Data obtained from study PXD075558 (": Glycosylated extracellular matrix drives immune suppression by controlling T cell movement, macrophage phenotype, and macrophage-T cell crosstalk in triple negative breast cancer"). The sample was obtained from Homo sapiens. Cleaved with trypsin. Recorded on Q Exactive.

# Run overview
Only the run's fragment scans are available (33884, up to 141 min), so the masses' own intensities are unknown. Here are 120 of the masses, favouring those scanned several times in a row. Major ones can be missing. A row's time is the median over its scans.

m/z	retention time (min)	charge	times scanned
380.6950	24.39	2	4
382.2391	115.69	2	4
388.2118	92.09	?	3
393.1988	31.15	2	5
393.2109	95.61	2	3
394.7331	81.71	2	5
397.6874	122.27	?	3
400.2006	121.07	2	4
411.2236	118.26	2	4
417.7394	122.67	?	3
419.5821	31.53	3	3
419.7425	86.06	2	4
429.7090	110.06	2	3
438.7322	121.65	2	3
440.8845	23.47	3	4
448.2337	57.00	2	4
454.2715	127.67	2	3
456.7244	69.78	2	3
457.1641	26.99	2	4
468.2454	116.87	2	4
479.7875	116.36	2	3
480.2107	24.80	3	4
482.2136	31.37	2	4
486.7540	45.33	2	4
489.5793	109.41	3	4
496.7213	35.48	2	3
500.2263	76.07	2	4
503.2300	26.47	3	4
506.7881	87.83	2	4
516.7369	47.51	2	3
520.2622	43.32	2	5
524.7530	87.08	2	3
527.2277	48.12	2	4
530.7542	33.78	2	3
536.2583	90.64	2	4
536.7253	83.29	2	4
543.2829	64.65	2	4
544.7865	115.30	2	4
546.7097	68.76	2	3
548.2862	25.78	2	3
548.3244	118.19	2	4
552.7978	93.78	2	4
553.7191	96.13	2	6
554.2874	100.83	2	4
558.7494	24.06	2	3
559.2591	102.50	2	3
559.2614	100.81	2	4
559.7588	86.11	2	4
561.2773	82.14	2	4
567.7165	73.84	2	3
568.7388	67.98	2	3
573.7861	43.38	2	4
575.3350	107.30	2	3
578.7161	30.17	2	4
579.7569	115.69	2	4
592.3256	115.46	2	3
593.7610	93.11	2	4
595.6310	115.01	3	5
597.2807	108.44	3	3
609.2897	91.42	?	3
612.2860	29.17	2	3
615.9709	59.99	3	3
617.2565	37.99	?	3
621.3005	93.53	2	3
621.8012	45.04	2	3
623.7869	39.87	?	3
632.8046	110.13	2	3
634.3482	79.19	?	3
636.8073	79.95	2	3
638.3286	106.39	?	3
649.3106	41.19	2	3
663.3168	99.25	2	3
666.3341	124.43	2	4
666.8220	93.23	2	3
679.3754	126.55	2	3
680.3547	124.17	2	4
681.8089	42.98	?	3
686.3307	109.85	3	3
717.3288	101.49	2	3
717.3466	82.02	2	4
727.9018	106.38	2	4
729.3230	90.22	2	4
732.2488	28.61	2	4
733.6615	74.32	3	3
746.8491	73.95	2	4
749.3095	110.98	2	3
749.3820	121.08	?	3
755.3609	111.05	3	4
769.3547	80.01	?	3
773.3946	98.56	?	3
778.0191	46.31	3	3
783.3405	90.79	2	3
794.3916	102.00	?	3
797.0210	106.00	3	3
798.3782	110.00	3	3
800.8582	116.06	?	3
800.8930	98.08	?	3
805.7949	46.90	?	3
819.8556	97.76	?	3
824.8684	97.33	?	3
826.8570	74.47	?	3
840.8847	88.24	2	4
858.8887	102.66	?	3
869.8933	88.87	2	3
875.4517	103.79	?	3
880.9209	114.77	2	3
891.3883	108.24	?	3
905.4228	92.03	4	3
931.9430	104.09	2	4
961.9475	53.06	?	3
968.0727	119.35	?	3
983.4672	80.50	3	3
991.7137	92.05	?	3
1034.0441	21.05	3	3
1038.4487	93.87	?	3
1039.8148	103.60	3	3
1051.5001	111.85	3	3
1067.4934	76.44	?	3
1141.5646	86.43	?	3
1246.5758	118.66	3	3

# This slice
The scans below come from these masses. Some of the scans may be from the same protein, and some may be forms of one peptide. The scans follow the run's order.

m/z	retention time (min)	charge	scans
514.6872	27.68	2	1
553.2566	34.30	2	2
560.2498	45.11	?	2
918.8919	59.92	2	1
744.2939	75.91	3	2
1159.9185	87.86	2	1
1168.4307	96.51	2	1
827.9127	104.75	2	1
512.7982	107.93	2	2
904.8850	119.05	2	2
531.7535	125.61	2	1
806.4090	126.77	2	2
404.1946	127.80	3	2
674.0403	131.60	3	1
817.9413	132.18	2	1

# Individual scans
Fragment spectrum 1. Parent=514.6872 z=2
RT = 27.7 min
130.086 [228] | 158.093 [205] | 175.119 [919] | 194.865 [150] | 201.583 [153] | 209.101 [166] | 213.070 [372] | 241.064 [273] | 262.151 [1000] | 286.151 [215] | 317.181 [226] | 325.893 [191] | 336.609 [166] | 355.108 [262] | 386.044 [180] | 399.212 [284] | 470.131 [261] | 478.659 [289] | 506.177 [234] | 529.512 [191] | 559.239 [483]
Putative peptide: C(pyrocam)PNDC(cam)HSR, probability 75%
Ion assignments: 262.151 (y(2)), 175.119 (y(1)), 559.239 (y(4)), 213.070 (a(2)), 399.212 (y(3)), 241.064 (b(2)), 355.108 (b(3)), 470.131 (b(4)), 506.177 (p-NH3^2+), 158.093 (y(1)-NH3)

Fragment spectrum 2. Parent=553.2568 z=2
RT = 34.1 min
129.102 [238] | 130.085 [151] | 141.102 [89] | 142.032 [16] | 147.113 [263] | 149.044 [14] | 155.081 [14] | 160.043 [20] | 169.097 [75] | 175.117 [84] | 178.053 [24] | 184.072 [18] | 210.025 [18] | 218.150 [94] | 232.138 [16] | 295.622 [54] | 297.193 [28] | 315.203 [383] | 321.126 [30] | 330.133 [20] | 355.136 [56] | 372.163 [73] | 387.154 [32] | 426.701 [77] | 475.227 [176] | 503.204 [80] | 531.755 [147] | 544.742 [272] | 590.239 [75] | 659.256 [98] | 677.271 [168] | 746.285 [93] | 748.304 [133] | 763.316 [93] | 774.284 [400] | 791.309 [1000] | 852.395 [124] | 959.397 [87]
Putative peptide: (carb)-RGDMSSNPAK, probability 85%
Ion assignments: 791.309 (b(7)), 774.284 (b(7)-NH3), 315.203 (y(3)), 544.742 (p-NH3^2+), 147.113 (y(1)), 129.102 (y(1)-H2O), 677.271 (b(6)), 130.085 (y(1)-NH3), 659.256 (b(6)-H2O), 218.150 (y(2)), 763.316 (a(7)), 141.102 (int. PA-CO), 959.397 (b(9)), 503.204 (b(4)), 169.097 (int. PA), 590.239 (b(5)), 372.163 (b(3)), 355.136 (b(3)-NH3), 295.622 (b(5)^2+), 387.154 (b(7)-H2O^2+), 297.193 (y(3)-H2O), 330.133 (b(6)-H2O^2+)

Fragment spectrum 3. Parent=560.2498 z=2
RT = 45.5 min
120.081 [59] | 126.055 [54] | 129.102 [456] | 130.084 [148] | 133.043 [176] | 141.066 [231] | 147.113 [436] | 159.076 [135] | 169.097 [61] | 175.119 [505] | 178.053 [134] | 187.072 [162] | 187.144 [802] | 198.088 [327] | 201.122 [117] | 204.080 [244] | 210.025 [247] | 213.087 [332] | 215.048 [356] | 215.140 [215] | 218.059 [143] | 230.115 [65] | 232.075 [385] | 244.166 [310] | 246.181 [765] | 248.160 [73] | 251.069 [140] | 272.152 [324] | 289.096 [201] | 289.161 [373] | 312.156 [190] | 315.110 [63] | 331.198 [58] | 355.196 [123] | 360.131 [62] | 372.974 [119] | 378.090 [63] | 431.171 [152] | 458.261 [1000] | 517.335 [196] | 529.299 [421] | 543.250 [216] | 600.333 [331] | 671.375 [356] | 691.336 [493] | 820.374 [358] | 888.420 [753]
Putative peptide: AC(cam)GC(cam)AAAPDVK, probability 99%
Ion assignments: 458.261 (y(4)), 246.181 (y(2)), 888.420 (y(9)), 129.102 (y(1)-H2O), 147.113 (y(1)), 529.299 (y(5)), 232.075 (b(2)), 671.375 (y(7)), 600.333 (y(6)), 204.080 (a(2)), 289.096 (b(3)), 312.156 (int. PDV), 133.043 (immonium C(cam)), 130.084 (y(1)-NH3), 378.090 (int. C(cam)GC(cam)), 360.131 (int. GC(cam)AA)

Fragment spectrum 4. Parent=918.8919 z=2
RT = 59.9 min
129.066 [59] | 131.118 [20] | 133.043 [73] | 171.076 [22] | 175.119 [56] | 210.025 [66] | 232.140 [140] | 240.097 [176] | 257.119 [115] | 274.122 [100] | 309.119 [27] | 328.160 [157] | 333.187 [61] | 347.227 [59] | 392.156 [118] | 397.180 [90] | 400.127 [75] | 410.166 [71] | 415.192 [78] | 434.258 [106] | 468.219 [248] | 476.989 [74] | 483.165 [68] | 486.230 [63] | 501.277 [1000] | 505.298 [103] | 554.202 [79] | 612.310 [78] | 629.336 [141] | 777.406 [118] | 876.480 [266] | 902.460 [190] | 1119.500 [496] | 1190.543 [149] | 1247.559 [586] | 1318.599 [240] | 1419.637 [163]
Putative peptide: EQC(cam)TAGAGC(cam)C(cam)LQPATGR, probability 99%
Ion assignments: 501.277 (y(5)), 1247.559 (y(12)), 1119.500 (y(10)), 1318.599 (y(13)), 240.097 (b(2)-H2O), 1419.637 (y(14)), 1190.543 (y(11)), 629.336 (y(6)), 232.140 (y(2)), 274.122 (int. C(cam)L), 612.310 (y(6)-NH3), 400.127 (b(3)-H2O), 133.043 (immonium C(cam)), 333.187 (y(3)), 129.066 (int. AG), 175.119 (y(1))

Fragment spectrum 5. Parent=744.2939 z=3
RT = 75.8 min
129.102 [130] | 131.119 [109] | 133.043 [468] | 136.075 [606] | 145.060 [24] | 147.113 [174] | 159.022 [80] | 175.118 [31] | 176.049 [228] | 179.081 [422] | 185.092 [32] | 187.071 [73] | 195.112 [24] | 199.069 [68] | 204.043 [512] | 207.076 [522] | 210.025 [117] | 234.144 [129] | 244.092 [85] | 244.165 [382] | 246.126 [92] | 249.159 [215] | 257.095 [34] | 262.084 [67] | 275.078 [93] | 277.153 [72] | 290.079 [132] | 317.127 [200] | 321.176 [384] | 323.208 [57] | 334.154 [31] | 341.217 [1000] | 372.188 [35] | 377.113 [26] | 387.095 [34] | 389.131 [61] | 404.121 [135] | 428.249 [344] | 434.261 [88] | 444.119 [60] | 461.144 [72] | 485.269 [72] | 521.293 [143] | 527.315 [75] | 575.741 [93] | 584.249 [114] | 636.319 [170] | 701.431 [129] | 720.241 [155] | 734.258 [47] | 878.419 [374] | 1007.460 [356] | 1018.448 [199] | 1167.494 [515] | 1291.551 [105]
Putative peptide: (carb)-C(cam)IC(cam)NEGYSGEDC(cam)SEVSPPK, probability 90%
Ion assignments: 341.217 (y(3)), 136.075 (immonium Y), 204.043 (b(1)), 133.043 (immonium C(cam)), 244.165 (y(2)), 428.249 (y(4)), 176.049 (a(1)), 317.127 (b(2)), 1018.448 (y(9)), 147.113 (y(1)), 720.241 (b(5)), 404.121 (int. C(cam)NE), 129.102 (y(1)-H2O), 1291.551 (y(12)), 527.315 (y(5)), 461.144 (int. C(cam)NEG), 389.131 (int. SGED), 323.208 (y(3)-H2O), 377.113 (int. C(cam)SE)

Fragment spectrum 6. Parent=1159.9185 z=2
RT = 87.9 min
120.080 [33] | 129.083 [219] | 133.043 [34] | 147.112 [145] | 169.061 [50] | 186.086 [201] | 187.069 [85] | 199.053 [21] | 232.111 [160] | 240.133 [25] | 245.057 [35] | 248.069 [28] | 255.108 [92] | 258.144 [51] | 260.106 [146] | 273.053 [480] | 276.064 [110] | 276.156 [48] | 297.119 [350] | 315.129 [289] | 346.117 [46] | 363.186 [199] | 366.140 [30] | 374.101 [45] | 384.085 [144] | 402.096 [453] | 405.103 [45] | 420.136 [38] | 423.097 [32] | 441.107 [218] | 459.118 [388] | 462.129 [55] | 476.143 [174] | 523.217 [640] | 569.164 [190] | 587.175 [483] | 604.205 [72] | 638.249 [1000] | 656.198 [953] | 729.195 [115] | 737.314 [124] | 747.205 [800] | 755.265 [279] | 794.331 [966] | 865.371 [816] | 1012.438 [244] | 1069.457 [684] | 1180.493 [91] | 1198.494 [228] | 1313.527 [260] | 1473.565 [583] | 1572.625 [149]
Putative peptide: C(pyrocam)EEGQC(cam)VC(cam)DEGFAGVDC(cam)SEK, probability 75%
Ion assignments: 638.249 (y(5)), 794.331 (y(7)), 865.371 (y(8)), 747.205 (b(6)), 1069.457 (y(10)), 523.217 (y(4)), 1473.565 (y(13)), 587.175 (b(5)), 273.053 (b(2)), 402.096 (b(3)), 459.118 (b(4)), 297.119 (int. EGQ-H2O), 315.129 (int. EGQ), 1313.527 (y(12)), 1012.438 (y(9)), 1198.494 (y(11)), 441.107 (b(4)-H2O), 186.086 (int. GQ), 363.186 (y(3)), 569.164 (b(5)-H2O), 232.111 (int. C(cam)V-CO), 1572.625 (y(14)), 260.106 (int. C(cam)V), 147.112 (y(1)), 384.085 (b(3)-H2O), 737.314 (y(6)), 729.195 (b(6)-H2O), 276.064 (int. C(cam)D), 1180.493 (y(11)-H2O), 187.069 (int. EG), 462.129 (int. C(cam)DEG), 258.144 (y(2)-H2O), 169.061 (int. EG-H2O), 276.156 (y(2)), 346.117 (int. GQC(cam)), 374.101 (a(3)), 420.136 (int. C(cam)VC(cam)), 245.057 (a(2)), 133.043 (immonium C(cam)), 120.080 (immonium F), 248.069 (int. C(cam)S)

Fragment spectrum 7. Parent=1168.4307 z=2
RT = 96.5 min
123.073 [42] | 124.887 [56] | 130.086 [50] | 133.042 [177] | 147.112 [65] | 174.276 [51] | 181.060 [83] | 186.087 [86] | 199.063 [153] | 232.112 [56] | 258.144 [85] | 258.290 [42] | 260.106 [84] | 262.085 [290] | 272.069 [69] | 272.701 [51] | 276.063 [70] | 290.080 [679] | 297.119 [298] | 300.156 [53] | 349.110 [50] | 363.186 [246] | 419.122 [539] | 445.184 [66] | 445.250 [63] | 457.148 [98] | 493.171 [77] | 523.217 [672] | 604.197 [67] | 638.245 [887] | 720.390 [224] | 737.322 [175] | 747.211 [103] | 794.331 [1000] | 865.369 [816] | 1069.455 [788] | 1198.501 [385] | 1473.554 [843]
Putative peptide: C(cam)EEGQC(cam)VC(cam)DEGFAGVDC(cam)SEK, probability 99%
Ion assignments: 794.331 (y(7)), 638.245 (y(5)), 1473.554 (y(13)), 865.369 (y(8)), 1069.455 (y(10)), 290.080 (b(2)), 523.217 (y(4)), 419.122 (b(3)), 1198.501 (y(11)), 262.085 (a(2)), 363.186 (y(3)), 133.042 (a(1)), 747.211 (b(6)-NH3), 186.087 (int. GQ), 258.144 (y(2)-H2O), 260.106 (int. C(cam)V), 276.063 (int. C(cam)D), 272.069 (b(2)-H2O), 604.197 (b(5)), 445.184 (int. GQC(cam)V), 147.112 (y(1)), 232.112 (int. C(cam)V-CO), 130.086 (y(1)-NH3)

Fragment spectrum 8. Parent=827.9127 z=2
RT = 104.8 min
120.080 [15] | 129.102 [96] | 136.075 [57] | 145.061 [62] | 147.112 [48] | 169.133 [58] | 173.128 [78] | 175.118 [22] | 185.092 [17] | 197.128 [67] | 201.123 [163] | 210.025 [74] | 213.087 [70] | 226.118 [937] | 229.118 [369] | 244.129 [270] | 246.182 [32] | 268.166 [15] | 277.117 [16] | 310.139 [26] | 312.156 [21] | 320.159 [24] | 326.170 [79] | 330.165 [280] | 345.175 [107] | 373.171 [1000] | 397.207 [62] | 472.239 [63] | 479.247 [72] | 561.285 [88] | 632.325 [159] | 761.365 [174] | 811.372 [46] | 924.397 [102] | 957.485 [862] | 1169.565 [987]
Putative peptide: (carb)-TVEIPDPVEAGEEVK, probability 90%
Ion assignments: 373.171 (b(3)), 1169.565 (y(11)), 226.118 (b(2)-H2O), 957.485 (y(9)), 229.118 (int. VE), 244.129 (b(2)), 761.365 (y(7)), 201.123 (int. VE-CO), 632.325 (y(6)), 345.175 (a(3)), 129.102 (y(1)-H2O), 561.285 (y(5)), 326.170 (int. IPD), 479.247 (y(9)^2+), 213.087 (int. PD), 197.128 (int. PV), 145.061 (b(1)), 397.207 (int. PVEA), 169.133 (int. PV-CO), 147.112 (y(1)), 246.182 (y(2)), 310.139 (int. PDP), 312.156 (int. DPV), 185.092 (int. PD-CO)

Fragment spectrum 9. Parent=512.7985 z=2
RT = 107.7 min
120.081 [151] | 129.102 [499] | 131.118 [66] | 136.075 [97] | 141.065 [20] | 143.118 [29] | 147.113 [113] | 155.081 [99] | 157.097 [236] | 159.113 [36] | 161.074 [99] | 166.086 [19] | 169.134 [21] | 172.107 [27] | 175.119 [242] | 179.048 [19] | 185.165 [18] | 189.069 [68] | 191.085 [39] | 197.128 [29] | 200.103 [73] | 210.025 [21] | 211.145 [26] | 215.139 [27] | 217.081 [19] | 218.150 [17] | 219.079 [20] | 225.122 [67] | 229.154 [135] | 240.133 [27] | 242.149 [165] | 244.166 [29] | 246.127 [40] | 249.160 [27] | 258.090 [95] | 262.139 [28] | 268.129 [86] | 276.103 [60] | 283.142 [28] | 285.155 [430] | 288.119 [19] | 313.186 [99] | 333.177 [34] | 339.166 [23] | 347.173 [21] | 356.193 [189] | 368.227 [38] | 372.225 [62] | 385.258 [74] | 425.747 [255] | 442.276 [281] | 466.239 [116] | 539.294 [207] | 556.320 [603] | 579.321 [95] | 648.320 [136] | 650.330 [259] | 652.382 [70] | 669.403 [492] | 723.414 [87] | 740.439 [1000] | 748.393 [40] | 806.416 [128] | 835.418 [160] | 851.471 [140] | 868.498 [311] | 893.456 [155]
Putative peptide: (carb)-IQALNGPLR, probability 85%
Ion assignments: 740.439 (y(7)), 556.320 (y(5)), 129.102 (a(1)), 669.403 (y(6)), 285.155 (b(2)), 868.498 (y(8)), 442.276 (y(4)), 175.119 (y(1)), 157.097 (b(1)), 539.294 (y(5)-NH3), 356.193 (b(3)), 851.471 (y(8)-NH3), 155.081 (int. GP), 313.186 (int. QAL), 723.414 (y(7)-NH3), 268.129 (b(2)-NH3), 385.258 (y(3)), 200.103 (int. QA), 652.382 (y(6)-NH3), 368.227 (y(3)-NH3), 172.107 (int. QA-CO), 211.145 (int. PL), 339.166 (b(3)-NH3)

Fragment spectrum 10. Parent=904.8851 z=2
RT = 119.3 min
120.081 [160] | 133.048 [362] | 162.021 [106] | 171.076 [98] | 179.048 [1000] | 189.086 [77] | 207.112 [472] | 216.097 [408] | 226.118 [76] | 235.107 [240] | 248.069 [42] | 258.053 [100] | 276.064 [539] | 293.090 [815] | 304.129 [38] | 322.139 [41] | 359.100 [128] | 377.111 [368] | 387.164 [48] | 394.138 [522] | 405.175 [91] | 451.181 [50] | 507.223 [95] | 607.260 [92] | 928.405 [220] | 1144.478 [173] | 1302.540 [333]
Putative peptide: SFSTFDKDTDSAITNC(cam), probability 99%
Ion assignments: 179.048 (y(1)), 293.090 (y(2)), 276.064 (y(2)-NH3), 394.138 (y(3)), 207.112 (a(2)), 216.097 (int. TN), 377.111 (y(3)-NH3), 1302.540 (b(12)), 235.107 (b(2)), 928.405 (b(8)), 1144.478 (b(10)), 120.081 (immonium F), 171.076 (int. ST-H2O), 507.223 (y(4)), 405.175 (b(4)-H2O), 189.086 (int. ST), 451.181 (int. STFD), 322.139 (b(3)), 304.129 (b(3)-H2O)

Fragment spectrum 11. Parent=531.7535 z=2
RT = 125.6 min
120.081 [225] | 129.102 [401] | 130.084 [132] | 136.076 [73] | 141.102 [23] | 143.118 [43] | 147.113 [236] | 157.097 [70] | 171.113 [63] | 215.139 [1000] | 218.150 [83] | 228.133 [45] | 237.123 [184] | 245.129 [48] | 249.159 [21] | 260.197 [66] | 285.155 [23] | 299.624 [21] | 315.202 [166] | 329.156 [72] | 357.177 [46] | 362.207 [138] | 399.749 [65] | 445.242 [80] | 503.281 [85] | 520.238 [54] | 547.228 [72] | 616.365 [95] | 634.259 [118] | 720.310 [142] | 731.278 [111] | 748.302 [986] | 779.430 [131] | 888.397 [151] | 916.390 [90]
Relative to scan 2, the neutral mass is about 43.01 Da lighter. Recurring here: scan 2's y(1), y(2) and y(3). Moved by the same mass: that scan's b(3) to 329.156, b(5) to 547.228, b(6) to 634.259, b(7) to 748.302, b(9) to 916.390.
Putative peptide: RGDMSSNPAK, probability 99%
Ion assignments: 748.302 (b(7)), 129.102 (y(1)-H2O), 147.113 (y(1)), 315.202 (y(3)), 888.397 (a(9)), 720.310 (a(7)), 130.084 (y(1)-NH3), 634.259 (b(6)), 731.278 (b(7)-NH3), 916.390 (b(9)), 218.150 (y(2)), 329.156 (b(3)), 547.228 (b(5))

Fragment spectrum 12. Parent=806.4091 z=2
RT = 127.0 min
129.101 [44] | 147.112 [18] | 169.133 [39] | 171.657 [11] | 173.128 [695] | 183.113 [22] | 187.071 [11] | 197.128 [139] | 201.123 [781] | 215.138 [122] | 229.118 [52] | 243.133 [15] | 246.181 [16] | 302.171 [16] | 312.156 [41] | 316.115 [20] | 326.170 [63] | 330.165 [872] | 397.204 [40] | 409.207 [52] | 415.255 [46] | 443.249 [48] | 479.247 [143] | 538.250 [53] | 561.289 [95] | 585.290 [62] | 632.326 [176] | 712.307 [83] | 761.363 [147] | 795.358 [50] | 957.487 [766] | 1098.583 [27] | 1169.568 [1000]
Relative to scan 8, the neutral mass is about 43.01 Da lighter. Shared peaks include scan 8's y(1), y(2), y(5), y(6), y(7), y(9), y(9)^2+ and y(11). Moved by the same mass: scan 8's b(2) to 201.123, b(3) to 330.165.
Putative peptide: TVEIPDPVEAGEEVK, probability 99%
Ion assignments: 1169.568 (y(11)), 330.165 (b(3)), 201.123 (b(2)), 957.487 (y(9)), 173.128 (a(2)), 632.326 (y(6)), 761.363 (y(7)), 479.247 (y(9)^2+), 197.128 (int. PV), 215.138 (int. EI-CO), 561.289 (y(5)), 326.170 (int. IPD), 585.290 (y(11)^2+), 538.250 (int. PDPVE), 409.207 (int. PDPV), 229.118 (int. VE), 443.249 (b(4)), 415.255 (a(4)), 129.101 (y(1)-H2O), 312.156 (b(3)-H2O), 397.204 (int. PVEA), 169.133 (int. PV-CO), 183.113 (b(2)-H2O), 316.115 (int. GEE), 147.112 (y(1)), 246.181 (y(2)), 302.171 (a(3)), 243.133 (int. EI), 187.071 (int. GE)

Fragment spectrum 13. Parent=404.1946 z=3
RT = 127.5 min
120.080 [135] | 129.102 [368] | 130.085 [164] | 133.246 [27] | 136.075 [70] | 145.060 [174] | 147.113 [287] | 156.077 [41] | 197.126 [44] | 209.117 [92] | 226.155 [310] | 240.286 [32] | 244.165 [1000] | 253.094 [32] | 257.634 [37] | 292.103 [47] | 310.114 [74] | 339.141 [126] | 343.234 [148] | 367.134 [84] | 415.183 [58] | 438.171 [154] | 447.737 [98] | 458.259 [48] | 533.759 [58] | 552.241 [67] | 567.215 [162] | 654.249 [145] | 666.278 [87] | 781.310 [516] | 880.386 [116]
Putative peptide: SGGDHAEVDVPK, probability 99%
Ion assignments: 244.165 (y(2)), 129.102 (y(1)-H2O), 226.155 (y(2)-H2O), 147.113 (y(1)), 145.060 (b(2)), 130.085 (y(1)-NH3), 343.234 (y(3)), 654.249 (b(7)), 447.737 (y(8)^2+), 367.134 (int. GGDH), 310.114 (int. GDH), 533.759 (y(10)^2+), 415.183 (int. AEVD), 458.259 (y(4)), 197.126 (int. VP), 253.094 (int. DH)

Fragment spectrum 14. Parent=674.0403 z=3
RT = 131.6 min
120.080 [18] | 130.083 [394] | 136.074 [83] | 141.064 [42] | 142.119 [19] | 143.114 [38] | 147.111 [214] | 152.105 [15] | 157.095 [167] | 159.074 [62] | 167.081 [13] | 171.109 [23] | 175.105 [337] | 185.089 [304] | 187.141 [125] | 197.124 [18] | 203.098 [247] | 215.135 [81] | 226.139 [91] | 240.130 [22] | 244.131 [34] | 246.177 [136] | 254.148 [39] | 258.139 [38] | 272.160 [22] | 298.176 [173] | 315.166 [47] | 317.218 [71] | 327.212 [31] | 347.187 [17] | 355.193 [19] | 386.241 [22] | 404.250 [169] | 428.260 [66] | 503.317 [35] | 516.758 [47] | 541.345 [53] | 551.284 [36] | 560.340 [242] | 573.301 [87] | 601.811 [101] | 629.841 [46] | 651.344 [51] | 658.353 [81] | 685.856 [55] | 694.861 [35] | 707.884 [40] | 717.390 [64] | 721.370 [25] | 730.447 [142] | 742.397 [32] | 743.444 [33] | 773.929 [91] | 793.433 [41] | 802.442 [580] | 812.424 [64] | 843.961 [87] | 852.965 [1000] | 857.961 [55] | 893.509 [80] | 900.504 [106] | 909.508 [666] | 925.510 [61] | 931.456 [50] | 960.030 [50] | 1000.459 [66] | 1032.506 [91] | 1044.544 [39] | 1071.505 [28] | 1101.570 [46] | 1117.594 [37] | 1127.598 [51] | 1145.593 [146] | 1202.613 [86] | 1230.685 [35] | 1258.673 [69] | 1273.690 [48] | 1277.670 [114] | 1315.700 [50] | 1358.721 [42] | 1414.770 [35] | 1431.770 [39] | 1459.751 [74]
Putative peptide: TTLTGLRPGTEYGIGVSAVK, probability 99%
Ion assignments: 852.965 (y(17)^2+), 909.508 (y(18)^2+), 802.442 (y(16)^2+), 175.105 (a(2)), 185.089 (b(2)-H2O), 560.340 (y(6)), 147.111 (y(1)), 298.176 (b(3)-H2O), 404.250 (y(4)), 730.447 (y(8)), 1277.670 (y(13)), 900.504 (y(18)-H2O^2+), 773.929 (y(15)^2+), 843.961 (y(17)-H2O^2+), 136.074 (immonium Y), 893.509 (y(9)), 317.218 (y(3)), 428.260 (int. TGLR), 717.390 (y(14)^2+), 1127.598 (b(11)), 960.030 (y(19)^2+), 315.166 (int. GVSA), 793.433 (y(16)-H2O^2+), 503.317 (y(5)), 244.131 (int. GVS), 743.444 (b(7)), 327.212 (int. GLR), 272.160 (y(6)-NH3^2+), 386.241 (y(4)-H2O)

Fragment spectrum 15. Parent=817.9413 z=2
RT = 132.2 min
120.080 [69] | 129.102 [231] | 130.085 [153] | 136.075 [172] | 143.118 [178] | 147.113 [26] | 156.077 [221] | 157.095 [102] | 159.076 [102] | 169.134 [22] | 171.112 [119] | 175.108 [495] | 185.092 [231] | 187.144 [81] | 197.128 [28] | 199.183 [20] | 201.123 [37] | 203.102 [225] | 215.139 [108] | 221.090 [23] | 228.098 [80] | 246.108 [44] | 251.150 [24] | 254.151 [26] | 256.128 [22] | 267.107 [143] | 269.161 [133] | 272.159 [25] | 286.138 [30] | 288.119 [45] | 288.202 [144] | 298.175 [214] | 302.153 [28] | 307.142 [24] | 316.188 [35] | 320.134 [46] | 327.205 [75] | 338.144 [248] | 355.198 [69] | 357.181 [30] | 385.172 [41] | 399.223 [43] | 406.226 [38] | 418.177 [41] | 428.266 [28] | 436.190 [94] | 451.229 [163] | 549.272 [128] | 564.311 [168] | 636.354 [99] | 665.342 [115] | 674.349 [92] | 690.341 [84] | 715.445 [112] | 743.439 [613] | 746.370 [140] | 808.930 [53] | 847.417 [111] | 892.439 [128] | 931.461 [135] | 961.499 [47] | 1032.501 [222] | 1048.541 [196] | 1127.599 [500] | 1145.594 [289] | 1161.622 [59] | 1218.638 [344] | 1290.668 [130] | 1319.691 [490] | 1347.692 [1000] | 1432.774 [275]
Against scan 14, the neutral mass is about 385.23 Da lighter. The peaks in common include scan 14's b(7) and b(11). Moved by the same mass: scan 14's y(6) to 175.108 (y(2) here), y(13) to 892.439 (y(9) here).
Putative peptide: TTLTGLRPGTEYGIGV, probability 99%
Ion assignments: 1347.692 (b(13)), 743.439 (b(7)), 1127.599 (b(11)), 175.108 (y(2)), 1319.691 (y(13)), 1218.638 (y(12)), 1432.774 (y(14)), 185.092 (b(2)-H2O), 203.102 (b(2)), 298.175 (b(3)-H2O), 1048.541 (y(10)), 143.118 (int. GL-CO), 136.075 (immonium Y), 564.311 (b(11)^2+), 1290.668 (b(12)), 892.439 (y(9)), 171.112 (int. GL), 665.342 (b(13)-H2O^2+), 715.445 (a(7)), 215.139 (int. TL), 157.095 (y(2)-H2O), 159.076 (int. TG), 674.349 (b(13)^2+), 187.144 (int. TL-CO), 327.205 (y(4)-H2O), 1161.622 (y(11)), 808.930 (p-H2O^2+), 288.119 (int. GTE), 399.223 (b(4)-H2O), 385.172 (int. PGTE), 316.188 (b(3)), 197.128 (int. TL-H2O), 254.151 (int. LTG-H2O), 272.159 (int. LTG), 221.090 (int. YG), 256.128 (int. PGT)

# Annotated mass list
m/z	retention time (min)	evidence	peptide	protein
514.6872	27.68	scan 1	C(pyrocam)PNDC(cam)HSR (uncertain)	TNC, if the peptide is right
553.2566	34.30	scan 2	(carb)-RGDMSSNPAK	TNC
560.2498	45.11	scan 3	AC(cam)GC(cam)AAAPDVK	TNC
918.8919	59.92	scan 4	EQC(cam)TAGAGC(cam)C(cam)LQPATGR	TNC
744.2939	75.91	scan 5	(carb)-C(cam)IC(cam)NEGYSGEDC(cam)SEVSPPK	TNC
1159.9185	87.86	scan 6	C(pyrocam)EEGQC(cam)VC(cam)DEGFAGVDC(cam)SEK (uncertain)	TNC, if the peptide is right
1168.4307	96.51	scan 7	C(cam)EEGQC(cam)VC(cam)DEGFAGVDC(cam)SEK	TNC
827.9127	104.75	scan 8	(carb)-TVEIPDPVEAGEEVK	TGM2
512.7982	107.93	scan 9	(carb)-IQALNGPLR	TNC
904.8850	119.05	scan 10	SFSTFDKDTDSAITNC(cam)	TNC
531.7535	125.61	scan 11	RGDMSSNPAK	TNC
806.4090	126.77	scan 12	TVEIPDPVEAGEEVK	TGM2
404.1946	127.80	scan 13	SGGDHAEVDVPK	TNC
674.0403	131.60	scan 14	TTLTGLRPGTEYGIGVSAVK	TNC
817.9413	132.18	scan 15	TTLTGLRPGTEYGIGV	TNC

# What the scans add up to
- Scans 2, 3, 4, 5, 7, 9, 10, 11, 13, 14 and 15: 10 peptides of Tenascin (TNC, P24821). These scans cover residues 110-120, 138-154, 356-375, 609-627, 877-886, 931-942, 950-969, 1955-1963 and 2121-2136 of its 2201 residues. Scans 1 and 6 may belong here too.